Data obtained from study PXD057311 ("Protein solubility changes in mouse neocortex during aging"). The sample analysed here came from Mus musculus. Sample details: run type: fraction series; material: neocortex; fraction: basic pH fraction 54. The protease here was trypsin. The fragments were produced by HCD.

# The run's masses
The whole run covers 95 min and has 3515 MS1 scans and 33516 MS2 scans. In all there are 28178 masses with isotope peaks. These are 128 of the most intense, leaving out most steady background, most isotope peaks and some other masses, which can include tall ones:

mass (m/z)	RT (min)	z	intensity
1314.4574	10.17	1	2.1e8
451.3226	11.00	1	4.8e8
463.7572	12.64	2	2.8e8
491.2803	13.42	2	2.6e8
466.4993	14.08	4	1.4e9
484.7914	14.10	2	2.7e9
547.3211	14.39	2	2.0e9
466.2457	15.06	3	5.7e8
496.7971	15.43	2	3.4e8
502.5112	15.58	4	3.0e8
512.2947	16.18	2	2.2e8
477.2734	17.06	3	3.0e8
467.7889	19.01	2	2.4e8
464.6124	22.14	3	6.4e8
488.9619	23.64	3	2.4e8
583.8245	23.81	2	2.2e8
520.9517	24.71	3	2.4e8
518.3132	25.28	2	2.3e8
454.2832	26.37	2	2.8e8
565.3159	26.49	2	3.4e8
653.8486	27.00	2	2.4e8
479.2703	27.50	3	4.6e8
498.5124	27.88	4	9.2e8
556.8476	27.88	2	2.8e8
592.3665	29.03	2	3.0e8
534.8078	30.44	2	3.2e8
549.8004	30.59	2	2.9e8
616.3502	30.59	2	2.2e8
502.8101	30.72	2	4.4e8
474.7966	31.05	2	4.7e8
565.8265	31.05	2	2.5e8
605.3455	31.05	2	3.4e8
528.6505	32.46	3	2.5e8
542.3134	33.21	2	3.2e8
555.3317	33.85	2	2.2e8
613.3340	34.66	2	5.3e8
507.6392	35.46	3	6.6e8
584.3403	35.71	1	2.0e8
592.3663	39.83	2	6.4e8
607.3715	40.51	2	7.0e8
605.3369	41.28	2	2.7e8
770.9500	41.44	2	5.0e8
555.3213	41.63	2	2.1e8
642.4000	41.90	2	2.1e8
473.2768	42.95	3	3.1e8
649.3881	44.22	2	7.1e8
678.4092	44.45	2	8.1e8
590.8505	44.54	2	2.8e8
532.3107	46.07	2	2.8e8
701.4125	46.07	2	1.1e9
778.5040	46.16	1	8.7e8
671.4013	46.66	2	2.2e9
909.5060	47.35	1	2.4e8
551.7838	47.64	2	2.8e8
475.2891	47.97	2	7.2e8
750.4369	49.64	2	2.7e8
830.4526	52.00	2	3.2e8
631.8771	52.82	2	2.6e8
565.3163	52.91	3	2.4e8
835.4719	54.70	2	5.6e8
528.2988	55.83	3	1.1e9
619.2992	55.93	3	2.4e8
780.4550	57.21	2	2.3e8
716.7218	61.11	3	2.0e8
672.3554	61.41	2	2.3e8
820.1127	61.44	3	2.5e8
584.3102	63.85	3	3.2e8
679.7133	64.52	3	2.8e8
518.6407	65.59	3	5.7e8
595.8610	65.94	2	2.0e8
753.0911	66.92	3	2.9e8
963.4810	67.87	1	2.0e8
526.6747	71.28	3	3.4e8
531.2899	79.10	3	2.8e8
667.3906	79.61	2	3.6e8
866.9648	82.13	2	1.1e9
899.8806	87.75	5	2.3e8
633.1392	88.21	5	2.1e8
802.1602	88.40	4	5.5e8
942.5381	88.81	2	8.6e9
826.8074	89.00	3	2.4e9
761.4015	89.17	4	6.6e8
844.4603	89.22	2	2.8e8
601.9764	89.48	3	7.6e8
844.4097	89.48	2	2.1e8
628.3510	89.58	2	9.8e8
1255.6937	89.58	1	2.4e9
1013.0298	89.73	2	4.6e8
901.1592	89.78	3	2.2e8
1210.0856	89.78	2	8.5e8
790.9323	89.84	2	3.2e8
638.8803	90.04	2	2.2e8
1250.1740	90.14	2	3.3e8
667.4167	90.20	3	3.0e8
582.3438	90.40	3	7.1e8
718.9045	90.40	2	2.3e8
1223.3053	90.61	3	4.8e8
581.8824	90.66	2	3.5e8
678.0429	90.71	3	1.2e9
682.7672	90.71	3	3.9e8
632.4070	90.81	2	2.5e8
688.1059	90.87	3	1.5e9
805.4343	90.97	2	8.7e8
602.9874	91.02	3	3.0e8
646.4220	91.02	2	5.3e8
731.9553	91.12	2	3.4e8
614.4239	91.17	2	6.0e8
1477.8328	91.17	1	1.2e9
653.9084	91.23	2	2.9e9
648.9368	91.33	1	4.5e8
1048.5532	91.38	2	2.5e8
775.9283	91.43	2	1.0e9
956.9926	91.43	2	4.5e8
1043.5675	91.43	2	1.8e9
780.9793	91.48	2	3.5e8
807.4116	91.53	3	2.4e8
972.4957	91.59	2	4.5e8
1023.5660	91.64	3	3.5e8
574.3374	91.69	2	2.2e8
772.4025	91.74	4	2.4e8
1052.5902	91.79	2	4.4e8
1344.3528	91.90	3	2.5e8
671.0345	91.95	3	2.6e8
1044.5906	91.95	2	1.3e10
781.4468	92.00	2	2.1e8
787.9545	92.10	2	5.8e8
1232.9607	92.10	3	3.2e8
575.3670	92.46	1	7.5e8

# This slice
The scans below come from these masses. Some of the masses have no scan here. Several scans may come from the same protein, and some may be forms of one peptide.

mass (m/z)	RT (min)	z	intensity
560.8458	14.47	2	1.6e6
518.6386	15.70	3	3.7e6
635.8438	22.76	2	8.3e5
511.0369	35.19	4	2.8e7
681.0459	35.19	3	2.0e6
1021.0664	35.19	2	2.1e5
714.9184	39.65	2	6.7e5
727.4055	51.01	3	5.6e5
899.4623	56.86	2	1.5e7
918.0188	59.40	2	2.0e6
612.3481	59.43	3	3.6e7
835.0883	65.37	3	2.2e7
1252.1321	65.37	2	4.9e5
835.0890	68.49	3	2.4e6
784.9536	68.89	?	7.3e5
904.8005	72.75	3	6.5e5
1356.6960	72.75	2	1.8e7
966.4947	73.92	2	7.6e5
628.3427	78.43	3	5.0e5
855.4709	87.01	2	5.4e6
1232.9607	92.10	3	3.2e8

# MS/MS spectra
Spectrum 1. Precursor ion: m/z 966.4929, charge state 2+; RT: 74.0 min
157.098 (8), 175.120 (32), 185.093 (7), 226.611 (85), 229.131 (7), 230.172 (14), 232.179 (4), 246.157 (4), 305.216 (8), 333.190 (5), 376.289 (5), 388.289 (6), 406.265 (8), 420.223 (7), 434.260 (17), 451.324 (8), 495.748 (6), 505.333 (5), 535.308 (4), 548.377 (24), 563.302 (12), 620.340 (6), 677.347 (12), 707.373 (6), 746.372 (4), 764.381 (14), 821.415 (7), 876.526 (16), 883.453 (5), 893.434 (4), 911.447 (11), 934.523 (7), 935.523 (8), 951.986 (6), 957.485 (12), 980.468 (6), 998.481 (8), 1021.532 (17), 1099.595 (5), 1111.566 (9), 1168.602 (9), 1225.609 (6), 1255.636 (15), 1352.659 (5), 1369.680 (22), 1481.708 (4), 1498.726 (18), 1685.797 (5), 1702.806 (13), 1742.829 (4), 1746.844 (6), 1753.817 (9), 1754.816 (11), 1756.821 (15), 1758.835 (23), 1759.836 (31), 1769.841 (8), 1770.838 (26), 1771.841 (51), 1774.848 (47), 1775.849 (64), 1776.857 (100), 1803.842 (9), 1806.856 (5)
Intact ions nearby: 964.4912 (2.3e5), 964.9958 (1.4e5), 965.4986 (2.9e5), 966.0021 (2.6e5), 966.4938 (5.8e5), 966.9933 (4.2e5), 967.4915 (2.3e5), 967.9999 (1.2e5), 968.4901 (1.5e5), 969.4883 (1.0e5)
Sequence: (+304.21)-EENSFSLNSSISSAR
Confidence in the match: confident, 99%
Protein: Microtubule-associated protein 2 (Map2, P20357)
Fragment assignments:
157.098 8 n/a
175.120 32 y1
185.093 7 n/a
226.611 85 n/a
229.131 7 y2-NH3
230.172 14 n/a
232.179 4 n/a
246.157 4 y2
305.216 8 whole tag
333.190 5 y3
376.289 5 n/a
388.289 6 n/a
406.265 8 a1
420.223 7 y4
434.260 17 b1
451.324 8 n/a
495.748 6 n/a
505.333 5 n/a
535.308 4 a2
548.377 24 n/a
563.302 12 b2
620.340 6 y6
677.347 12 b3
707.373 6 y7
746.372 4 b4-H2O
764.381 14 b4
821.415 7 y8
876.526 16 n/a
883.453 5 a5
893.434 4 b5-H2O
911.447 11 b5
934.523 7 n/a
935.523 8 n/a
951.986 6 n/a
957.485 12 parent-H2O++
980.468 6 b6-H2O
998.481 8 b6
1021.532 17 y10
1099.595 5 n/a
1111.566 9 b7
1168.602 9 y11
1225.609 6 b8
1255.636 15 y12
1352.659 5 y13-NH3
1369.680 22 y13
1481.708 4 y14-NH3
1498.726 18 y14
1685.797 5 n/a
1702.806 13 n/a
1742.829 4 n/a
1746.844 6 n/a
1753.817 9 n/a
1754.816 11 n/a
1756.821 15 n/a
1758.835 23 n/a
1759.836 31 n/a
1769.841 8 n/a
1770.838 26 n/a
1771.841 51 n/a
1774.848 47 n/a
1775.849 64 n/a
1776.857 100 n/a
1803.842 9 n/a
1806.856 5 n/a

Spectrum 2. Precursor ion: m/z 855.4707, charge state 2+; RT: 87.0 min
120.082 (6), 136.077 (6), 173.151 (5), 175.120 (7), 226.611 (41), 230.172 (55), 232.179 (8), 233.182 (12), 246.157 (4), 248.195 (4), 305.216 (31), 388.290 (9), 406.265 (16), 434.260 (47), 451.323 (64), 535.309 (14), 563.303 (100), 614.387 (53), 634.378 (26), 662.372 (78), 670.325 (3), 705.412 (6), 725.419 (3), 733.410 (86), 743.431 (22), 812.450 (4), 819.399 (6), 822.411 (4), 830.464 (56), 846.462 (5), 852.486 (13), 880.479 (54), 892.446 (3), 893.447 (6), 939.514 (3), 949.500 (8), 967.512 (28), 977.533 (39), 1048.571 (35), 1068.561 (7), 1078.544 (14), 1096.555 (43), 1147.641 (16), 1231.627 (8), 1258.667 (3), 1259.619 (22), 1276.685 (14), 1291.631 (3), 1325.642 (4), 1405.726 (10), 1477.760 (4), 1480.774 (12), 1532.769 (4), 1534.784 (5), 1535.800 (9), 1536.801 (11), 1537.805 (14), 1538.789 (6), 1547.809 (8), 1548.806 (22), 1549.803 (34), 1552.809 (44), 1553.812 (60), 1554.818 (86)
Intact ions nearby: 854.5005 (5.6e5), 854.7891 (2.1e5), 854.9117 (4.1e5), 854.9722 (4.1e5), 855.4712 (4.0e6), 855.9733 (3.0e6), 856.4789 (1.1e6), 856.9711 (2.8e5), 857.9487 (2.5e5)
Sequence: (+304.21)-EEVAFSEYK(+304.21)
Confidence in the match: confident, 99%
Protein: Microtubule-associated protein 2 (Map2, P20357)
Fragment assignments:
120.082 6 immonium F
136.077 6 immonium Y
173.151 5 n/a
175.120 7 n/a
226.611 41 n/a
230.172 55 n/a
232.179 8 n/a
233.182 12 n/a
246.157 4 n/a
248.195 4 n/a
305.216 31 whole tag
388.290 9 n/a
406.265 16 a1
434.260 47 b1
451.323 64 y1
535.309 14 a2
563.303 100 b2
614.387 53 y2
634.378 26 a3
662.372 78 b3
670.325 3 n/a
705.412 6 a4
725.419 3 y3-H2O
733.410 86 b4
743.431 22 y3
812.450 4 y4-H2O
819.399 6 n/a
822.411 4 n/a
830.464 56 y4
846.462 5 parent-H2O++
852.486 13 a5
880.479 54 b5
892.446 3 n/a
893.447 6 n/a
939.514 3 a6
949.500 8 b6-H2O
967.512 28 b6
977.533 39 y5
1048.571 35 y6
1068.561 7 a7
1078.544 14 b7-H2O
1096.555 43 b7
1147.641 16 y7
1231.627 8 a8
1258.667 3 y8-H2O
1259.619 22 b8
1276.685 14 y8
1291.631 3 n/a
1325.642 4 n/a
1405.726 10 n/a
1477.760 4 n/a
1480.774 12 n/a
1532.769 4 n/a
1534.784 5 n/a
1535.800 9 n/a
1536.801 11 n/a
1537.805 14 n/a
1538.789 6 n/a
1547.809 8 n/a
1548.806 22 n/a
1549.803 34 n/a
1552.809 44 n/a
1553.812 60 n/a
1554.818 86 n/a

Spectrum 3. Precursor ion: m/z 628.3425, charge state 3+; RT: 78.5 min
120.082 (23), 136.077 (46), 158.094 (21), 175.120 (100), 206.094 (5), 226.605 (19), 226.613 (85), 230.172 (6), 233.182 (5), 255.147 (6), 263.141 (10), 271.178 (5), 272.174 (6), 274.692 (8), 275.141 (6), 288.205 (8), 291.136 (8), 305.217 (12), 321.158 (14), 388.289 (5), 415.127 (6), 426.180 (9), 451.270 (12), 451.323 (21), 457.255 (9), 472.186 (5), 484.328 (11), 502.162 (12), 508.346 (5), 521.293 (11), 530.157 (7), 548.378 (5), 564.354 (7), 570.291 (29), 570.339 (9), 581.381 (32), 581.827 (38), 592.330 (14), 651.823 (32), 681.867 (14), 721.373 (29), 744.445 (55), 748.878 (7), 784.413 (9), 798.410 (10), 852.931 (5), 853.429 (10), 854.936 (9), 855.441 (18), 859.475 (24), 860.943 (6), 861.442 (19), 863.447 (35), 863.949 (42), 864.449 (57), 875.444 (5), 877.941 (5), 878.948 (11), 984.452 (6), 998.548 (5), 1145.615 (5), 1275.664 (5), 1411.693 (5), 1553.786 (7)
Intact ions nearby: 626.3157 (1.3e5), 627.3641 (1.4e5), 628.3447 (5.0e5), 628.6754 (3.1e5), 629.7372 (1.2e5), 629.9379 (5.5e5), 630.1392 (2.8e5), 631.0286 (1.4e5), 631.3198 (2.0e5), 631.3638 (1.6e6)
Sequence: (+304.21)-SEAEFRDYPPVLR
Confidence in the match: confident, 99%
Protein: Transcription elongation factor SPT6 (Supt6h, Q62383)
Fragment assignments:
120.082 23 immonium F
136.077 46 immonium Y
158.094 21 y1-NH3
175.120 100 y1
206.094 5 n/a
226.605 19 n/a
226.613 85 n/a
230.172 6 n/a
233.182 5 n/a
255.147 6 n/a
263.141 10 n/a
271.178 5 y2-NH3
272.174 6 n/a
274.692 8 n/a
275.141 6 n/a
288.205 8 y2
291.136 8 n/a
305.217 12 whole tag
321.158 14 n/a
388.289 5 n/a
415.127 6 n/a
426.180 9 n/a
451.270 12 n/a
451.323 21 n/a
457.255 9 n/a
472.186 5 n/a
484.328 11 y4
502.162 12 n/a
508.346 5 n/a
521.293 11 b2
530.157 7 n/a
548.378 5 n/a
564.354 7 y5-NH3
570.291 29 b7++
570.339 9 n/a
581.381 32 y5
581.827 38 y9++
592.330 14 b3
651.823 32 b8++
681.867 14 y11++
721.373 29 b4
744.445 55 y6
748.878 7 b10++
784.413 9 n/a
798.410 10 b11++
852.931 5 n/a
853.429 10 n/a
854.936 9 n/a
855.441 18 n/a
859.475 24 y7
860.943 6 n/a
861.442 19 n/a
863.447 35 n/a
863.949 42 n/a
864.449 57 n/a
875.444 5 n/a
877.941 5 n/a
878.948 11 n/a
984.452 6 n/a
998.548 5 y8-NH3
1145.615 5 y9-NH3
1275.664 5 n/a
1411.693 5 n/a
1553.786 7 n/a

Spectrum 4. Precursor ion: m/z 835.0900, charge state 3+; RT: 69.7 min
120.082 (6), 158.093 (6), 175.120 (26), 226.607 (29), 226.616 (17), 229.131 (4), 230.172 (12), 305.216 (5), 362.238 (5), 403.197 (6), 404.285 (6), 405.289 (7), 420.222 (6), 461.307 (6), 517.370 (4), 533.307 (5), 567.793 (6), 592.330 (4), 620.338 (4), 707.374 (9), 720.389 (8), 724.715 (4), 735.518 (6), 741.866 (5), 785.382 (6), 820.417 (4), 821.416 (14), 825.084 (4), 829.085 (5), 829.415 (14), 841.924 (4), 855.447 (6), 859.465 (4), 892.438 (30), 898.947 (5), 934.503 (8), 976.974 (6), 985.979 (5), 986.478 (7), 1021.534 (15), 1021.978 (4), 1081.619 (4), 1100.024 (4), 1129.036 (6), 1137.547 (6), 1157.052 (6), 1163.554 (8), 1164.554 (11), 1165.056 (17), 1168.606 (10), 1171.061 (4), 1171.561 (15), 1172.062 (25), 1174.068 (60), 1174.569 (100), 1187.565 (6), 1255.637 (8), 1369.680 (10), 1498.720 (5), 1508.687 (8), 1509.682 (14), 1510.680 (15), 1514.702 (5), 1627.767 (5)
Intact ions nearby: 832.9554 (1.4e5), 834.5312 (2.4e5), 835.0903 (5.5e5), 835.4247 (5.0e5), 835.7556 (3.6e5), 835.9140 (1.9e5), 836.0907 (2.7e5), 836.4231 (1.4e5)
Relative to scan 1, the neutral mass is about 571.28 Da heavier. Shared peaks include that scan's y6, y7, y8, y10, y11, y12, y13 and y14.
Sequence: (+304.21)-GVSGDREENSFSLNSSISSAR
Confidence in the match: confident, 99%
Protein: Microtubule-associated protein 2 (Map2, P20357)
Fragment assignments:
120.082 6 immonium F
158.093 6 y1-NH3
175.120 26 y1
226.607 29 n/a
226.616 17 n/a
229.131 4 y2-NH3
230.172 12 n/a
305.216 5 whole tag
362.238 5 b1
403.197 6 y4-NH3
404.285 6 n/a
405.289 7 n/a
420.222 6 y4
461.307 6 b2
517.370 4 n/a
533.307 5 y5
567.793 6 b8++
592.330 4 n/a
620.338 4 y6
707.374 9 y7
720.389 8 b5
724.715 4 n/a
735.518 6 n/a
741.866 5 b11++
785.382 6 b12++
820.417 4 n/a
821.416 14 y8
825.084 4 n/a
829.085 5 parent-H2O+++
829.415 14 parent-NH3+++
841.924 4 b13++
855.447 6 n/a
859.465 4 b6-NH3
892.438 30 y16++
898.947 5 b14++
934.503 8 y9
976.974 6 b16-H2O++
985.979 5 b16++
986.478 7 b16++ iso1
1021.534 15 y10
1021.978 4 y19++
1081.619 4 n/a
1100.024 4 n/a
1129.036 6 n/a
1137.547 6 n/a
1157.052 6 n/a
1163.554 8 n/a
1164.554 11 n/a
1165.056 17 n/a
1168.606 10 y11
1171.061 4 n/a
1171.561 15 n/a
1172.062 25 n/a
1174.068 60 n/a
1174.569 100 n/a
1187.565 6 n/a
1255.637 8 y12
1369.680 10 y13
1498.720 5 y14
1508.687 8 n/a
1509.682 14 n/a
1510.680 15 n/a
1514.702 5 n/a
1627.767 5 y15

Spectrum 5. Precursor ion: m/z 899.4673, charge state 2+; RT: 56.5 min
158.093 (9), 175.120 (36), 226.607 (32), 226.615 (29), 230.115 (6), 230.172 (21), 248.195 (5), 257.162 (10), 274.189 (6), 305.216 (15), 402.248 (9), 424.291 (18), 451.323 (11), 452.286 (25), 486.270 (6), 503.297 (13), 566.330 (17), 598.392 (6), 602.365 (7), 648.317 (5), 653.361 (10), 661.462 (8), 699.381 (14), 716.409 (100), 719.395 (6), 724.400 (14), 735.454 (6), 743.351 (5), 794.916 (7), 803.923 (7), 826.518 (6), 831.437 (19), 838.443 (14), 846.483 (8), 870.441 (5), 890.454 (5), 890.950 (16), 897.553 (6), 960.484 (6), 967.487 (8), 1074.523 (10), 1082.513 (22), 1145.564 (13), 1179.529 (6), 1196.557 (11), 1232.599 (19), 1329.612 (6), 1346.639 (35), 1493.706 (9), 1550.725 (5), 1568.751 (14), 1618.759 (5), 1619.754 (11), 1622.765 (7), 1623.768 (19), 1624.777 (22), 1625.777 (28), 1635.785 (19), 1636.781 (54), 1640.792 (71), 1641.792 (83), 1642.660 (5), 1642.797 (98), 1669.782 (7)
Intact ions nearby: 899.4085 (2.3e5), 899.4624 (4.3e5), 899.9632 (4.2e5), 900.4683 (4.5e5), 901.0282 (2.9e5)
Sequence: (+304.21)-FNSANEDNVTQVR
Confidence in the match: confident, 99%
Protein: Catalase (Cat, P24270)
Fragment assignments:
158.093 9 y1-NH3
175.120 36 y1
226.607 32 n/a
226.615 29 n/a
230.115 6 internal TQ
230.172 21 n/a
248.195 5 n/a
257.162 10 y2-NH3
274.189 6 y2
305.216 15 whole tag
402.248 9 y3
424.291 18 a1
451.323 11 n/a
452.286 25 b1
486.270 6 y4-NH3
503.297 13 y4
566.330 17 b2
598.392 6 n/a
602.365 7 y5
648.317 5 n/a
653.361 10 b3
661.462 8 n/a
699.381 14 y6-NH3
716.409 100 y6
719.395 6 n/a
724.400 14 b4
735.454 6 n/a
743.351 5 n/a
794.916 7 n/a
803.923 7 n/a
826.518 6 n/a
831.437 19 y7
838.443 14 b5
846.483 8 n/a
870.441 5 n/a
890.454 5 parent-H2O++
890.950 16 parent-NH3++
897.553 6 n/a
960.484 6 y8
967.487 8 b6
1074.523 10 y9
1082.513 22 b7
1145.564 13 y10
1179.529 6 b8-NH3
1196.557 11 b8
1232.599 19 y11
1329.612 6 y12-NH3
1346.639 35 y12
1493.706 9 n/a
1550.725 5 n/a
1568.751 14 n/a
1618.759 5 n/a
1619.754 11 n/a
1622.765 7 n/a
1623.768 19 n/a
1624.777 22 n/a
1625.777 28 n/a
1635.785 19 n/a
1636.781 54 n/a
1640.792 71 n/a
1641.792 83 n/a
1642.660 5 n/a
1642.797 98 n/a
1669.782 7 n/a

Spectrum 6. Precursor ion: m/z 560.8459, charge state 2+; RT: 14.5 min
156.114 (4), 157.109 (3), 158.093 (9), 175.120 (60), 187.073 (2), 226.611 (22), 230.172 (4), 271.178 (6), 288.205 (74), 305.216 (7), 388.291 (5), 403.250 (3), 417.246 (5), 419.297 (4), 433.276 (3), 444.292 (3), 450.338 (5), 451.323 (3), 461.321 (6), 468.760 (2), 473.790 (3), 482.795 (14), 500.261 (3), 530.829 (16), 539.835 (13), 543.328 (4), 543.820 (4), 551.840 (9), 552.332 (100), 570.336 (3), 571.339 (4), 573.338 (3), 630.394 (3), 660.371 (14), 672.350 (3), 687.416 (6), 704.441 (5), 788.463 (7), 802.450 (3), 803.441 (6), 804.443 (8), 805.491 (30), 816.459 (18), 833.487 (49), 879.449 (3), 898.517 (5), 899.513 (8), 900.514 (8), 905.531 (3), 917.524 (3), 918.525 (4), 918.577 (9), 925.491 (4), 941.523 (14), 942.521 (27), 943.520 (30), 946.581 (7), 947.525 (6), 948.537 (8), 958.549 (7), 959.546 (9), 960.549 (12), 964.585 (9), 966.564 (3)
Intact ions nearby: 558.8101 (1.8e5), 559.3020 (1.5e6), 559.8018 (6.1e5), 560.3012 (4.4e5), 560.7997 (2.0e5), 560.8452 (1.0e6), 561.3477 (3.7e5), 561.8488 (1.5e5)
Sequence: (+304.21)-RSVGELR
Confidence in the match: fairly confident, 95%
Protein: Inositol-trisphosphate 3-kinase A (Itpka, Q8R071)
Fragment assignments:
156.114 4 n/a
157.109 3 y1-H2O
158.093 9 y1-NH3
175.120 60 y1
187.073 2 internal GE
226.611 22 n/a
230.172 4 n/a
271.178 6 y2-NH3
288.205 74 y2
305.216 7 whole tag
388.291 5 n/a
403.250 3 n/a
417.246 5 y3
419.297 4 n/a
433.276 3 n/a
444.292 3 n/a
450.338 5 n/a
451.323 3 n/a
461.321 6 b1
468.760 2 n/a
473.790 3 b6++
482.795 14 n/a
500.261 3 n/a
530.829 16 n/a
539.835 13 n/a
543.328 4 n/a
543.820 4 n/a
551.840 9 parent-H2O++
552.332 100 parent-NH3++
570.336 3 n/a
571.339 4 n/a
573.338 3 y5
630.394 3 b3-NH3
660.371 14 y6
672.350 3 n/a
687.416 6 b4-NH3
704.441 5 b4
788.463 7 n/a
802.450 3 n/a
803.441 6 n/a
804.443 8 n/a
805.491 30 a5
816.459 18 b5-NH3
833.487 49 b5
879.449 3 n/a
898.517 5 n/a
899.513 8 n/a
900.514 8 n/a
905.531 3 n/a
917.524 3 n/a
918.525 4 n/a
918.577 9 n/a
925.491 4 n/a
941.523 14 n/a
942.521 27 n/a
943.520 30 n/a
946.581 7 n/a
947.525 6 n/a
948.537 8 n/a
958.549 7 n/a
959.546 9 n/a
960.549 12 n/a
964.585 9 n/a
966.564 3 n/a

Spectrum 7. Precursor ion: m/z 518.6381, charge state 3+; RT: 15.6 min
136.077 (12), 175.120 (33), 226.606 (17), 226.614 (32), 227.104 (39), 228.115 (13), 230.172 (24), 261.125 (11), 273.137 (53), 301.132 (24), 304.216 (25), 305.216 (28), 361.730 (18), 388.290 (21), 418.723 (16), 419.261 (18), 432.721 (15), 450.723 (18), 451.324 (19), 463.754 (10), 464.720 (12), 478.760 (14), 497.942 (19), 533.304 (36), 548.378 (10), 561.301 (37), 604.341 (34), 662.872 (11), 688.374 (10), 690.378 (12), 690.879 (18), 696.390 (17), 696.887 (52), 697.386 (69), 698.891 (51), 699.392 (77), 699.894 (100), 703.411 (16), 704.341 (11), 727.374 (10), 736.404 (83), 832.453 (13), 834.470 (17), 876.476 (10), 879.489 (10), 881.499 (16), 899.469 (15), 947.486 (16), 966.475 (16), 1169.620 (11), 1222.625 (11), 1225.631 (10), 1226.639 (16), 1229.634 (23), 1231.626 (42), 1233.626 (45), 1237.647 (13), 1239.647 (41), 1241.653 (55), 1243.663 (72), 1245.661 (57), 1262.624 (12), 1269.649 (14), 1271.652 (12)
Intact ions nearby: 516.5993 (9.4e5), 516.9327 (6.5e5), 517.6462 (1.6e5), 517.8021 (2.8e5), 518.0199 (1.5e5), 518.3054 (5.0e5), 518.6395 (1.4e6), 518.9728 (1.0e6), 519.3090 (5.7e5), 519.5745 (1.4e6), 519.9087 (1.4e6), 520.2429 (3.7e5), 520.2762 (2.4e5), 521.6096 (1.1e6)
Sequence: (+304.21)-NNAVEDRK(+304.21)
Confidence in the match: fairly confident, 90%
Protein: CUGBP Elav-like family member 1 (Celf1, P28659)
Fragment assignments:
136.077 12 n/a
175.120 33 n/a
226.606 17 n/a
226.614 32 n/a
227.104 39 n/a
228.115 13 n/a
230.172 24 n/a
261.125 11 n/a
273.137 53 n/a
301.132 24 n/a
304.216 25 y2++
305.216 28 whole tag
361.730 18 y3++
388.290 21 n/a
418.723 16 n/a
419.261 18 b1
432.721 15 n/a
450.723 18 n/a
451.324 19 y1
463.754 10 n/a
464.720 12 n/a
478.760 14 n/a
497.942 19 n/a
533.304 36 b2
548.378 10 n/a
561.301 37 n/a
604.341 34 b3
662.872 11 n/a
688.374 10 n/a
690.378 12 n/a
690.879 18 n/a
696.390 17 n/a
696.887 52 n/a
697.386 69 n/a
698.891 51 n/a
699.392 77 n/a
699.894 100 n/a
703.411 16 b4
704.341 11 n/a
727.374 10 n/a
736.404 83 n/a
832.453 13 b5
834.470 17 y4-NH3
876.476 10 n/a
879.489 10 n/a
881.499 16 n/a
899.469 15 n/a
947.486 16 b6
966.475 16 n/a
1169.620 11 n/a
1222.625 11 n/a
1225.631 10 n/a
1226.639 16 n/a
1229.634 23 n/a
1231.626 42 n/a
1233.626 45 n/a
1237.647 13 n/a
1239.647 41 n/a
1241.653 55 n/a
1243.663 72 n/a
1245.661 57 n/a
1262.624 12 n/a
1269.649 14 n/a
1271.652 12 n/a

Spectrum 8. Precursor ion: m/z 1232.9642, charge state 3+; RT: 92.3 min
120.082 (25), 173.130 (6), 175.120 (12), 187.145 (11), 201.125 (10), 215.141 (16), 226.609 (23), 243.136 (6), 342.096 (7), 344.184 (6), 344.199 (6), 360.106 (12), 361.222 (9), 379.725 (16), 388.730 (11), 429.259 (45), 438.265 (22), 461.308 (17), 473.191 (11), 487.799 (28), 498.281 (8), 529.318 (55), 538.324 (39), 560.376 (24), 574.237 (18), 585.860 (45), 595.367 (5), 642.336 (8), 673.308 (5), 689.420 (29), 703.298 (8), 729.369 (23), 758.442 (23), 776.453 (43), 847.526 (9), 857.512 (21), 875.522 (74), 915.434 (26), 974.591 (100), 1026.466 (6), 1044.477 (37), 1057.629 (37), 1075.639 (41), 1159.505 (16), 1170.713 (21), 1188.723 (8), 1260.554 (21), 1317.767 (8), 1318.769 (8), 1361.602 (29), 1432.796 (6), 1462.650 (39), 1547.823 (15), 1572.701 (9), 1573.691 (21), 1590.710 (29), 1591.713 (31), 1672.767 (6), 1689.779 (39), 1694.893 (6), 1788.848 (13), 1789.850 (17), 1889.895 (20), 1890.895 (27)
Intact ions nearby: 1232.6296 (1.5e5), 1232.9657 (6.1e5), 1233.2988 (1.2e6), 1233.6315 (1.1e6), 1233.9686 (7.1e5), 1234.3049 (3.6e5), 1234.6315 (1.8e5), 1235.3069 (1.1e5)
Sequence: (+304.21)-GVVESVVTIEDDFITVVQTTTDEGESGSHSVR
Confidence in the match: confident, 99%
Protein: Microtubule-associated protein 2 (Map2, P20357)
Fragment assignments:
120.082 25 immonium F
173.130 6 internal VT-CO
175.120 12 y1
187.145 11 internal TI-CO
201.125 10 internal VT
215.141 16 internal TI
226.609 23 n/a
243.136 6 internal IE
342.096 7 internal EDD-H2O
344.184 6 internal TIE
344.199 6 y3-NH3
360.106 12 internal EDD
361.222 9 y3
379.725 16 n/a
388.730 11 n/a
429.259 45 n/a
438.265 22 n/a
461.308 17 b2
473.191 11 internal IEDD
487.799 28 n/a
498.281 8 y4
529.318 55 n/a
538.324 39 n/a
560.376 24 b3
574.237 18 n/a
585.860 45 n/a
595.367 5 n/a
642.336 8 y6
673.308 5 n/a
689.420 29 b4
703.298 8 n/a
729.369 23 y7
758.442 23 b5-H2O
776.453 43 b5
847.526 9 a6
857.512 21 b6-H2O
875.522 74 b6
915.434 26 y9
974.591 100 b7
1026.466 6 y10-H2O
1044.477 37 y10
1057.629 37 b8-H2O
1075.639 41 b8
1159.505 16 y11
1170.713 21 b9-H2O
1188.723 8 b9
1260.554 21 y12
1317.767 8 b10
1318.769 8 b10 iso1
1361.602 29 y13
1432.796 6 b11
1462.650 39 y14
1547.823 15 b12
1572.701 9 y15-H2O
1573.691 21 y15-NH3
1590.710 29 y15
1591.713 31 y15 iso1
1672.767 6 y16-NH3
1689.779 39 y16
1694.893 6 b13
1788.848 13 y17
1789.850 17 y17 iso1
1889.895 20 y18
1890.895 27 y18 iso1

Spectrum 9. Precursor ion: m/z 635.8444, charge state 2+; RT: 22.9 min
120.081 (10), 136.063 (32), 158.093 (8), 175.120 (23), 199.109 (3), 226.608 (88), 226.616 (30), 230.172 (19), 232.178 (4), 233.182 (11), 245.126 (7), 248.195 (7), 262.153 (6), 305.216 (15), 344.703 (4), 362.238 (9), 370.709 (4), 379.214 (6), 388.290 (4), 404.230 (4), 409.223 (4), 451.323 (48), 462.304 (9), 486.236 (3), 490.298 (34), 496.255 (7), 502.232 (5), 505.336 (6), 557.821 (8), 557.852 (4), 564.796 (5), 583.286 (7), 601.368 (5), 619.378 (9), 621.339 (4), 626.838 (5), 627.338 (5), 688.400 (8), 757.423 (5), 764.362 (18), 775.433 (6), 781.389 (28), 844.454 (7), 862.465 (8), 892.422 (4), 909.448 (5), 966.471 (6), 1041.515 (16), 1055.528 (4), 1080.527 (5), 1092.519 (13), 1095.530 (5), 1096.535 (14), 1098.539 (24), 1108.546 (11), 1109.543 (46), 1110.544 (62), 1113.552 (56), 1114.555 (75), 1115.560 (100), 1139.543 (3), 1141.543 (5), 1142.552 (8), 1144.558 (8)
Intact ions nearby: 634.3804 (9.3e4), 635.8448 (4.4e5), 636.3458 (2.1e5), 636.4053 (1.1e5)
Sequence: (+304.21)-GQPTSSFSR
Confidence in the match: confident, 99%
Protein: Transcription elongation factor SPT6 (Supt6h, Q62383)
Fragment assignments:
120.081 10 immonium F
136.063 32 n/a
158.093 8 y1-NH3
175.120 23 y1
199.109 3 n/a
226.608 88 n/a
226.616 30 n/a
230.172 19 n/a
232.178 4 n/a
233.182 11 n/a
245.126 7 y2-NH3
248.195 7 n/a
262.153 6 y2
305.216 15 whole tag
344.703 4 n/a
362.238 9 b1
370.709 4 n/a
379.214 6 n/a
388.290 4 n/a
404.230 4 n/a
409.223 4 y3
451.323 48 n/a
462.304 9 a2
486.236 3 n/a
490.298 34 b2
496.255 7 y4
502.232 5 n/a
505.336 6 n/a
557.821 8 n/a
557.852 4 n/a
564.796 5 n/a
583.286 7 y5
601.368 5 n/a
619.378 9 n/a
621.339 4 n/a
626.838 5 parent-H2O++
627.338 5 parent-H2O++ iso1
688.400 8 b4
757.423 5 b5-H2O
764.362 18 y7-NH3
775.433 6 b5
781.389 28 y7
844.454 7 b6-H2O
862.465 8 b6
892.422 4 y8-NH3
909.448 5 y8
966.471 6 n/a
1041.515 16 n/a
1055.528 4 n/a
1080.527 5 n/a
1092.519 13 n/a
1095.530 5 n/a
1096.535 14 n/a
1098.539 24 n/a
1108.546 11 n/a
1109.543 46 n/a
1110.544 62 n/a
1113.552 56 n/a
1114.555 75 n/a
1115.560 100 n/a
1139.543 3 n/a
1141.543 5 n/a
1142.552 8 n/a
1144.558 8 n/a

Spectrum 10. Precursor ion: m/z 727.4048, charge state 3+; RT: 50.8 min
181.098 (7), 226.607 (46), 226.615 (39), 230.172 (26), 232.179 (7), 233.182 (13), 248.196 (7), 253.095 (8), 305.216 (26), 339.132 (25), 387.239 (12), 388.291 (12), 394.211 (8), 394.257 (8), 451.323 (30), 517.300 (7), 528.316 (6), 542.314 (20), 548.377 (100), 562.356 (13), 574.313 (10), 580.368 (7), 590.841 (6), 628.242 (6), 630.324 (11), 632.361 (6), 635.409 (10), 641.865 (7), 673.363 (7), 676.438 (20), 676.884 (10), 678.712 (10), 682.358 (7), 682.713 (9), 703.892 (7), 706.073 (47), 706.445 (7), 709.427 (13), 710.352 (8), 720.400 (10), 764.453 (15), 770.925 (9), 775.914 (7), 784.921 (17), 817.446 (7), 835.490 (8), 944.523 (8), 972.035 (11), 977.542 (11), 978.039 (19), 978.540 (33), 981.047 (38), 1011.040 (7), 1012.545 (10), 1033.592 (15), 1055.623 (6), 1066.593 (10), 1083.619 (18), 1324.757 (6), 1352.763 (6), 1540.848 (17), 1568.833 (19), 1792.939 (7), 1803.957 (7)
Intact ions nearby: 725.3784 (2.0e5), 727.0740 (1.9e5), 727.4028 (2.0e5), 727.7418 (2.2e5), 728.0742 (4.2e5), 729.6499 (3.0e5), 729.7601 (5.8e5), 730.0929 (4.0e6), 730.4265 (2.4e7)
Sequence: (+304.21)-M(+15.99)LREPAEPTASEPK(+304.21)
Confidence in the match: fairly confident, 90%
Protein: PDZ and LIM domain protein 4 (Pdlim4, P70271)
Fragment assignments:
181.098 7 n/a
226.607 46 n/a
226.615 39 n/a
230.172 26 n/a
232.179 7 n/a
233.182 13 n/a
248.196 7 n/a
253.095 8 n/a
305.216 26 whole tag
339.132 25 n/a
387.239 12 n/a
388.291 12 n/a
394.211 8 n/a
394.257 8 n/a
451.323 30 y1
517.300 7 y7++
528.316 6 n/a
542.314 20 n/a
548.377 100 y2
562.356 13 n/a
574.313 10 b7++
580.368 7 n/a
590.841 6 n/a
628.242 6 n/a
630.324 11 n/a
632.361 6 n/a
635.409 10 n/a
641.865 7 n/a
673.363 7 b9++
676.438 20 n/a
676.884 10 n/a
678.712 10 n/a
682.358 7 n/a
682.713 9 n/a
703.892 7 n/a
706.073 47 parent-CH4SO+++
706.445 7 n/a
709.427 13 n/a
710.352 8 n/a
720.400 10 n/a
764.453 15 y4
770.925 9 n/a
775.914 7 n/a
784.921 17 n/a
817.446 7 n/a
835.490 8 y5
944.523 8 n/a
972.035 11 n/a
977.542 11 n/a
978.039 19 n/a
978.540 33 n/a
981.047 38 n/a
1011.040 7 n/a
1012.545 10 n/a
1033.592 15 y7
1055.623 6 n/a
1066.593 10 n/a
1083.619 18 b7-CH4SO
1324.757 6 n/a
1352.763 6 b10-CH4SO
1540.848 17 n/a
1568.833 19 b12-CH4SO
1792.939 7 n/a
1803.957 7 n/a

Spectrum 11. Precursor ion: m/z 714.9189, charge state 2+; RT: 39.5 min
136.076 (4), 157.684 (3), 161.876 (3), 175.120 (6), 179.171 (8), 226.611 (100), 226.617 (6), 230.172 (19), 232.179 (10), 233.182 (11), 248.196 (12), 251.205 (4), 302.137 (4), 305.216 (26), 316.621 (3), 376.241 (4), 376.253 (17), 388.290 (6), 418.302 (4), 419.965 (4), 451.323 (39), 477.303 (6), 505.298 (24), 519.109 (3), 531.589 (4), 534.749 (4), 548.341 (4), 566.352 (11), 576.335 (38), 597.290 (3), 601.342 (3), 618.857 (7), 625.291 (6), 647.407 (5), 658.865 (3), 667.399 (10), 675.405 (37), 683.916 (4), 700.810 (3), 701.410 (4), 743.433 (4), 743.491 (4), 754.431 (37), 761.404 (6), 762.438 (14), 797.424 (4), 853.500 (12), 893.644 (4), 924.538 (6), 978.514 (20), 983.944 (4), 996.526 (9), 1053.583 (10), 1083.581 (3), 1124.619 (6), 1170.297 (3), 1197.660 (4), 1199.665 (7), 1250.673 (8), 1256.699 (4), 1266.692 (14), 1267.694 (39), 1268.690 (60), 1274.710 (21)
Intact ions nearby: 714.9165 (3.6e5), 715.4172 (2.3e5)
Sequence: (+304.21)-AEAVSTDK(+304.21)
Confidence in the match: confident, 99%
Protein: RALY RNA binding protein-like (Ralyl, A0A0A6YXQ8)
Fragment assignments:
136.076 4 n/a
157.684 3 n/a
161.876 3 n/a
175.120 6 n/a
179.171 8 n/a
226.611 100 n/a
226.617 6 n/a
230.172 19 n/a
232.179 10 n/a
233.182 11 n/a
248.196 12 n/a
251.205 4 n/a
302.137 4 n/a
305.216 26 whole tag
316.621 3 n/a
376.241 4 n/a
376.253 17 b1
388.290 6 n/a
418.302 4 n/a
419.965 4 n/a
451.323 39 y1
477.303 6 a2
505.298 24 b2
519.109 3 n/a
531.589 4 n/a
534.749 4 n/a
548.341 4 a3
566.352 11 y2
576.335 38 b3
597.290 3 n/a
601.342 3 n/a
618.857 7 n/a
625.291 6 n/a
647.407 5 a4
658.865 3 n/a
667.399 10 y3
675.405 37 b4
683.916 4 n/a
700.810 3 n/a
701.410 4 n/a
743.433 4 n/a
743.491 4 n/a
754.431 37 y4
761.404 6 n/a
762.438 14 b5
797.424 4 n/a
853.500 12 y5
893.644 4 n/a
924.538 6 y6
978.514 20 b7
983.944 4 n/a
996.526 9 n/a
1053.583 10 y7
1083.581 3 n/a
1124.619 6 n/a
1170.297 3 n/a
1197.660 4 n/a
1199.665 7 n/a
1250.673 8 n/a
1256.699 4 n/a
1266.692 14 n/a
1267.694 39 n/a
1268.690 60 n/a
1274.710 21 n/a

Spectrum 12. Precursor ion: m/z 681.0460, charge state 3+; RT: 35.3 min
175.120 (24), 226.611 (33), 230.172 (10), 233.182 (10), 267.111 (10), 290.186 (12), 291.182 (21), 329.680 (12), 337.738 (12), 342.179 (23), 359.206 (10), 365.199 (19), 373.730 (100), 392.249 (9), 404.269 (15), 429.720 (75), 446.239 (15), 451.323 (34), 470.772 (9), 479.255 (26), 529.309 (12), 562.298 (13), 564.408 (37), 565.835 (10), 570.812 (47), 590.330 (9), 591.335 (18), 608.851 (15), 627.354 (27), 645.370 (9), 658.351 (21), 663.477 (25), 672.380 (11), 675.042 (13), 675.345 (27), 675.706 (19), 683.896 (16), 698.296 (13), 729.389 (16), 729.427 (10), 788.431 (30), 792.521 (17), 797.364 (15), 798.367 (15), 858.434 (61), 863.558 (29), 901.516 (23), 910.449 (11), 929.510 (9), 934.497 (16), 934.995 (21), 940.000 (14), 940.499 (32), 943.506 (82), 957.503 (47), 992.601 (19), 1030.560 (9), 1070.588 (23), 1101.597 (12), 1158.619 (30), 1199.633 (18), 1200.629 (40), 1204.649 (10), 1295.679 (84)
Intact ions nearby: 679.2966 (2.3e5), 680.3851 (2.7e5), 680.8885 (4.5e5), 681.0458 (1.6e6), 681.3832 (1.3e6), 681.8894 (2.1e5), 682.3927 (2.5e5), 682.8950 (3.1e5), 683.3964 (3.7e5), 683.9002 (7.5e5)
Sequence: (+304.21)-ARVDHGAEIITQSPSR
Confidence in the match: confident, 99%
Protein: Microtubule-associated protein 2 (Map2, P20357)
Fragment assignments:
175.120 24 y1
226.611 33 n/a
230.172 10 n/a
233.182 10 n/a
267.111 10 n/a
290.186 12 n/a
291.182 21 n/a
329.680 12 n/a
337.738 12 n/a
342.179 23 y3-NH3
359.206 10 y3
365.199 19 n/a
373.730 100 b4++
392.249 9 n/a
404.269 15 n/a
429.720 75 n/a
446.239 15 y4
451.323 34 n/a
470.772 9 b6++
479.255 26 n/a
529.309 12 n/a
562.298 13 b8-NH3++
564.408 37 n/a
565.835 10 n/a
570.812 47 b8++
590.330 9 n/a
591.335 18 n/a
608.851 15 n/a
627.354 27 b9++
645.370 9 n/a
658.351 21 n/a
663.477 25 n/a
672.380 11 n/a
675.042 13 parent-H2O+++
675.345 27 y6
675.706 19 n/a
683.896 16 b10++
698.296 13 n/a
729.389 16 n/a
729.427 10 b4-NH3
788.431 30 y7
792.521 17 n/a
797.364 15 n/a
798.367 15 n/a
858.434 61 n/a
863.558 29 n/a
901.516 23 y8
910.449 11 n/a
929.510 9 n/a
934.497 16 n/a
934.995 21 n/a
940.000 14 n/a
940.499 32 n/a
943.506 82 n/a
957.503 47 n/a
992.601 19 n/a
1030.560 9 y9
1070.588 23 n/a
1101.597 12 y10
1158.619 30 y11
1199.633 18 n/a
1200.629 40 n/a
1204.649 10 n/a
1295.679 84 y12

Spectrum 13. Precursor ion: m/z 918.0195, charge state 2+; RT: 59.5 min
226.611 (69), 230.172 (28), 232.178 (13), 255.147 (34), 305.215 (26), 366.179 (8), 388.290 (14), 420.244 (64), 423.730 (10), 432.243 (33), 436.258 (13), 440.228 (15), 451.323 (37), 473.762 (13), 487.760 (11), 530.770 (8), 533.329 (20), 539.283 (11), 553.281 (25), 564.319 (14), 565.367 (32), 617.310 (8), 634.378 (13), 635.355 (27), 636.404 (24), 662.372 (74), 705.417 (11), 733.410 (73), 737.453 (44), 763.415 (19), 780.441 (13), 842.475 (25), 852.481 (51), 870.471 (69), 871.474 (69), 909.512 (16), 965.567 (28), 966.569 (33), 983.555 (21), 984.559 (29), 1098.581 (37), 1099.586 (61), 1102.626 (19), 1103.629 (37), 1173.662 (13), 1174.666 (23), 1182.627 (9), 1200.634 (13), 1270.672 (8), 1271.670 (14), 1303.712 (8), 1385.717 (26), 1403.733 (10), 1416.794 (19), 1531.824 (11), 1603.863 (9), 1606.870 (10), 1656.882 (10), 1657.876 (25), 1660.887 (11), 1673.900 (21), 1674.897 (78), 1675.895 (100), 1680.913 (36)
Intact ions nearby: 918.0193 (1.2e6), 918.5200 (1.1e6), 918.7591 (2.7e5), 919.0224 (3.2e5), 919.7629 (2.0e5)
Sequence: (+304.21)-DLEAHIDTANK(+304.21)
Confidence in the match: confident, 99%
Protein: Myosin-9 (Myh9, Q8VDD5)
Fragment assignments:
226.611 69 n/a
230.172 28 n/a
232.178 13 n/a
255.147 34 n/a
305.215 26 whole tag
366.179 8 internal HID
388.290 14 n/a
420.244 64 b1
423.730 10 n/a
432.243 33 n/a
436.258 13 n/a
440.228 15 n/a
451.323 37 y1
473.762 13 n/a
487.760 11 n/a
530.770 8 n/a
533.329 20 b2
539.283 11 n/a
553.281 25 n/a
564.319 14 n/a
565.367 32 y2
617.310 8 n/a
634.378 13 a3
635.355 27 n/a
636.404 24 y3
662.372 74 b3
705.417 11 a4
733.410 73 b4
737.453 44 y4
763.415 19 n/a
780.441 13 n/a
842.475 25 a5
852.481 51 y5
870.471 69 b5
871.474 69 b5 iso1
909.512 16 parent-NH3++
965.567 28 y6
966.569 33 y6 iso1
983.555 21 b6
984.559 29 n/a
1098.581 37 b7
1099.586 61 n/a
1102.626 19 y7
1103.629 37 n/a
1173.662 13 y8
1174.666 23 n/a
1182.627 9 n/a
1200.634 13 n/a
1270.672 8 b9
1271.670 14 n/a
1303.712 8 n/a
1385.717 26 n/a
1403.733 10 n/a
1416.794 19 n/a
1531.824 11 n/a
1603.863 9 n/a
1606.870 10 n/a
1656.882 10 n/a
1657.876 25 n/a
1660.887 11 n/a
1673.900 21 n/a
1674.897 78 n/a
1675.895 100 n/a
1680.913 36 n/a

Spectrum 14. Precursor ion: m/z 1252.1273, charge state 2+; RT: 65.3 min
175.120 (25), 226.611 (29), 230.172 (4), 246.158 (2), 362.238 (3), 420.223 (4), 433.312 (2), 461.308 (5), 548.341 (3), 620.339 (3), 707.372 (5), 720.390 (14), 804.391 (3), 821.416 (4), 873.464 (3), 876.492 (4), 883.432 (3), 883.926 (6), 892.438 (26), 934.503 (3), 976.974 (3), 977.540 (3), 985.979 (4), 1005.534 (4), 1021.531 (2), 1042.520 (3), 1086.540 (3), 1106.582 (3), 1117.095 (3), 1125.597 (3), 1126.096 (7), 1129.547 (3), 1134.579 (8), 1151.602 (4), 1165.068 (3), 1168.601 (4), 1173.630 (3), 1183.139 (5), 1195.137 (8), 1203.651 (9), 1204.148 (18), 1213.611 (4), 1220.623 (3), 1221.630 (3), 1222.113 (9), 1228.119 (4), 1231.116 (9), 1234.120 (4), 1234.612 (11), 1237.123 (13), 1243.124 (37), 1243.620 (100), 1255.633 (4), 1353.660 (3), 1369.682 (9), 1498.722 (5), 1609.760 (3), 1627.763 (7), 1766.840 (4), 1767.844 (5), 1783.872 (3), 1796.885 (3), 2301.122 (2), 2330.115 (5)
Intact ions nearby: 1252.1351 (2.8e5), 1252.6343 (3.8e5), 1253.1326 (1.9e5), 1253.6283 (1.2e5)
The same neutral mass as scan 4, in a different charge state, but 4 min earlier. Recurring here: scan 4's y9, y10, y11, y12, y13, y14, y15 and y16++.
Sequence: (+304.21)-GVSGDREENSFSLNSSISSAR
Confidence in the match: confident, 99%
Protein: Microtubule-associated protein 2 (Map2, P20357)
Fragment assignments:
175.120 25 y1
226.611 29 n/a
230.172 4 n/a
246.158 2 y2
362.238 3 b1
420.223 4 y4
433.312 2 a2
461.308 5 b2
548.341 3 b3
620.339 3 y6
707.372 5 y7
720.390 14 b5
804.391 3 y8-NH3
821.416 4 y8
873.464 3 n/a
876.492 4 b6
883.432 3 y16-H2O++
883.926 6 y16-NH3++
892.438 26 y16++
934.503 3 y9
976.974 3 b16-H2O++
977.540 3 a7
985.979 4 b16++
1005.534 4 b7
1021.531 2 y10
1042.520 3 b17++
1086.540 3 n/a
1106.582 3 a8
1117.095 3 n/a
1125.597 3 n/a
1126.096 7 n/a
1129.547 3 b19++
1134.579 8 b8
1151.602 4 n/a
1165.068 3 b20++
1168.601 4 y11
1173.630 3 n/a
1183.139 5 n/a
1195.137 8 n/a
1203.651 9 n/a
1204.148 18 n/a
1213.611 4 n/a
1220.623 3 n/a
1221.630 3 n/a
1222.113 9 n/a
1228.119 4 n/a
1231.116 9 n/a
1234.120 4 n/a
1234.612 11 n/a
1237.123 13 n/a
1243.124 37 parent-H2O++
1243.620 100 parent-NH3++
1255.633 4 y12
1353.660 3 n/a
1369.682 9 y13
1498.722 5 y14
1609.760 3 y15-H2O
1627.763 7 y15
1766.840 4 y16-NH3
1767.844 5 y16-NH3 iso1
1783.872 3 y16
1796.885 3 b14
2301.122 2 n/a
2330.115 5 n/a

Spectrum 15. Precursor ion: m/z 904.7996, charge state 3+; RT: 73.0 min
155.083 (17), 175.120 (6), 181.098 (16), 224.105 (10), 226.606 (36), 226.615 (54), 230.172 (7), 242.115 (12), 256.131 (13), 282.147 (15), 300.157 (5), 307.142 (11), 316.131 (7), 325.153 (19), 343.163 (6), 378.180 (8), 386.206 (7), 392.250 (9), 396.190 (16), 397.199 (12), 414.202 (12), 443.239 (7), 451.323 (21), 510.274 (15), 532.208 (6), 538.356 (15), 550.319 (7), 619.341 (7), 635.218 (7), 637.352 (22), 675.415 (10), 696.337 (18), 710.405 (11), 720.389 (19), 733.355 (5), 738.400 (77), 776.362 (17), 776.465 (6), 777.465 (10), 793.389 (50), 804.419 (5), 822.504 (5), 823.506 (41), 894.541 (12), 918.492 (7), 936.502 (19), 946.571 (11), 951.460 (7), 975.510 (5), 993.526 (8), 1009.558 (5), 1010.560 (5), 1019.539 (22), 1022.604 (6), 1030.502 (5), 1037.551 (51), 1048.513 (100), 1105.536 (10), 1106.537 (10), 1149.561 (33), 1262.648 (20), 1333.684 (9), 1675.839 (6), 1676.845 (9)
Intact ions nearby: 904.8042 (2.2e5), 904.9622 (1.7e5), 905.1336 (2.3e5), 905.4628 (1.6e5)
Sequence: (+304.21)-SGTSTPTTPGSTAITPGTPPSYSSR
Confidence in the match: confident, 99%
Protein: Microtubule-associated protein 2 (Map2, P20357)
Fragment assignments:
155.083 17 internal PG
175.120 6 y1
181.098 16 n/a
224.105 10 internal PGS-H2O
226.606 36 n/a
226.615 54 n/a
230.172 7 n/a
242.115 12 internal PGS
256.131 13 internal TPG
282.147 15 internal PPS
300.157 5 internal TPT
307.142 11 n/a
316.131 7 n/a
325.153 19 n/a
343.163 6 internal TPGS
378.180 8 n/a
386.206 7 n/a
392.250 9 b1
396.190 16 n/a
397.199 12 y7++
414.202 12 internal PGSTA
443.239 7 n/a
451.323 21 n/a
510.274 15 n/a
532.208 6 n/a
538.356 15 n/a
550.319 7 b3
619.341 7 b4-H2O
635.218 7 n/a
637.352 22 b4
675.415 10 n/a
696.337 18 y6
710.405 11 a5
720.389 19 b5-H2O
733.355 5 n/a
738.400 77 b5
776.362 17 y7-NH3
776.465 6 n/a
777.465 10 n/a
793.389 50 y7
804.419 5 n/a
822.504 5 n/a
823.506 41 n/a
894.541 12 n/a
918.492 7 b7-H2O
936.502 19 b7
946.571 11 n/a
951.460 7 y9
975.510 5 n/a
993.526 8 n/a
1009.558 5 a8
1010.560 5 a8 iso1
1019.539 22 b8-H2O
1022.604 6 n/a
1030.502 5 y10-H2O
1037.551 51 b8
1048.513 100 y10
1105.536 10 n/a
1106.537 10 n/a
1149.561 33 y11
1262.648 20 y12
1333.684 9 y13
1675.839 6 y17
1676.845 9 y17 iso1

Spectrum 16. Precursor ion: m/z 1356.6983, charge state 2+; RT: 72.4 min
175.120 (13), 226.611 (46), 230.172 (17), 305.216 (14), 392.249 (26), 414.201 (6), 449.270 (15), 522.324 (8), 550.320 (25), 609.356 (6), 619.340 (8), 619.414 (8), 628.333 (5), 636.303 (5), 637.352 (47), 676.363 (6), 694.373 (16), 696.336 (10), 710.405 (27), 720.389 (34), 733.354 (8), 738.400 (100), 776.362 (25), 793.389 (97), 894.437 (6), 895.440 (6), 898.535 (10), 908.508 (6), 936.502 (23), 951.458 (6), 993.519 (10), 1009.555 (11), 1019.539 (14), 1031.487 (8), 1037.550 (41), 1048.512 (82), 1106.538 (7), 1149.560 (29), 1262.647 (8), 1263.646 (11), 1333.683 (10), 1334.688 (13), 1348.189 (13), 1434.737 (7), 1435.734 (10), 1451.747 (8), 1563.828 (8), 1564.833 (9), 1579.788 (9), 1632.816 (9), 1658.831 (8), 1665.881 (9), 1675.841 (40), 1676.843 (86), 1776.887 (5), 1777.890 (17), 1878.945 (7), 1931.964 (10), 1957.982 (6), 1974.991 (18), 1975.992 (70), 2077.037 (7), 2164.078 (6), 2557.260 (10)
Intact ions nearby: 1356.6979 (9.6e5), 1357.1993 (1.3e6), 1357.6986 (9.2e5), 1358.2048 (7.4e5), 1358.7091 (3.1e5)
The same neutral mass as scan 15, at another charge. The peaks in common include scan 15's y6, y7, y9, y10, y11, y12, y13 and y17.
Sequence: (+304.21)-SGTSTPTTPGSTAITPGTPPSYSSR
Confidence in the match: confident, 99%
Protein: Microtubule-associated protein 2 (Map2, P20357)
Fragment assignments:
175.120 13 y1
226.611 46 n/a
230.172 17 n/a
305.216 14 whole tag
392.249 26 b1
414.201 6 internal PGSTA
449.270 15 b2
522.324 8 a3
550.320 25 b3
609.356 6 a4
619.340 8 b4-H2O
619.414 8 n/a
628.333 5 n/a
636.303 5 n/a
637.352 47 b4
676.363 6 n/a
694.373 16 n/a
696.336 10 y6
710.405 27 a5
720.389 34 b5-H2O
733.354 8 n/a
738.400 100 b5
776.362 25 y7-NH3
793.389 97 y7
894.437 6 y8
895.440 6 y8 iso1
898.535 10 n/a
908.508 6 a7
936.502 23 b7
951.458 6 y9
993.519 10 n/a
1009.555 11 a8
1019.539 14 b8-H2O
1031.487 8 y10-NH3
1037.550 41 b8
1048.512 82 y10
1106.538 7 n/a
1149.560 29 y11
1262.647 8 y12
1263.646 11 y12 iso1
1333.683 10 y13
1334.688 13 y13 iso1
1348.189 13 parent-NH3++
1434.737 7 y14
1435.734 10 y14 iso1
1451.747 8 n/a
1563.828 8 b14
1564.833 9 b14 iso1
1579.788 9 n/a
1632.816 9 n/a
1658.831 8 n/a
1665.881 9 n/a
1675.841 40 y17
1676.843 86 n/a
1776.887 5 y18
1777.890 17 n/a
1878.945 7 n/a
1931.964 10 n/a
1957.982 6 n/a
1974.991 18 y20
1975.992 70 n/a
2077.037 7 n/a
2164.078 6 n/a
2557.260 10 n/a

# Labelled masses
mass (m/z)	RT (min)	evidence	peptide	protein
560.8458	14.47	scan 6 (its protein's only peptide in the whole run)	(+304.21)-RSVGELR	Itpka (rests on one peptide)
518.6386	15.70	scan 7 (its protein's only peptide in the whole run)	(+304.21)-NNAVEDRK(+304.21)	Celf1 (rests on one peptide)
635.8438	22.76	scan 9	(+304.21)-GQPTSSFSR	Supt6h
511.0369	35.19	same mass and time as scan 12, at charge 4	(+304.21)-ARVDHGAEIITQSPSR	Map2
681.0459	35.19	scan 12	(+304.21)-ARVDHGAEIITQSPSR	Map2
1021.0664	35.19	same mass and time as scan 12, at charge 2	(+304.21)-ARVDHGAEIITQSPSR	Map2
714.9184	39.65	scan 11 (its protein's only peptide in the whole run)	(+304.21)-AEAVSTDK(+304.21)	Ralyl (rests on one peptide)
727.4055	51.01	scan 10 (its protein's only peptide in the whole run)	(+304.21)-M(+15.99)LREPAEPTASEPK(+304.21)	Pdlim4 (rests on one peptide)
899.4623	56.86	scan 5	(+304.21)-FNSANEDNVTQVR	Cat
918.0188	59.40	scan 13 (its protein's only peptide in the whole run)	(+304.21)-DLEAHIDTANK(+304.21)	Myh9 (rests on one peptide)
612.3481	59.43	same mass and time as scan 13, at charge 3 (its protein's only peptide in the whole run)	(+304.21)-DLEAHIDTANK(+304.21)	Myh9 (rests on one peptide)
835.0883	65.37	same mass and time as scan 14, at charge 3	(+304.21)-GVSGDREENSFSLNSSISSAR	Map2
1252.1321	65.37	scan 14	(+304.21)-GVSGDREENSFSLNSSISSAR	Map2
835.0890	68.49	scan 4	(+304.21)-GVSGDREENSFSLNSSISSAR	Map2
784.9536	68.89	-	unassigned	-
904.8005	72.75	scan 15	(+304.21)-SGTSTPTTPGSTAITPGTPPSYSSR	Map2
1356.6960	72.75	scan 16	(+304.21)-SGTSTPTTPGSTAITPGTPPSYSSR	Map2
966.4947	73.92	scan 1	(+304.21)-EENSFSLNSSISSAR	Map2
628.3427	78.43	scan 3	(+304.21)-SEAEFRDYPPVLR	Supt6h
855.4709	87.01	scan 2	(+304.21)-EEVAFSEYK(+304.21)	Map2
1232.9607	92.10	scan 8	(+304.21)-GVVESVVTIEDDFITVVQTTTDEGESGSHSVR	Map2

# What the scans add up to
- Scans 1, 2, 4, 8, 12, 14, 15 and 16: 6 peptides of Microtubule-associated protein 2 (Map2, P20357). These scans cover residues 1285-1316, 1362-1370, 1558-1578, 1592-1616 and 1771-1786 of its 1828 residues.
- Scans 3 and 9: 2 peptides of Transcription elongation factor SPT6 (Supt6h, Q62383). These scans cover residues 342-350 and 899-911 of its 1726 residues.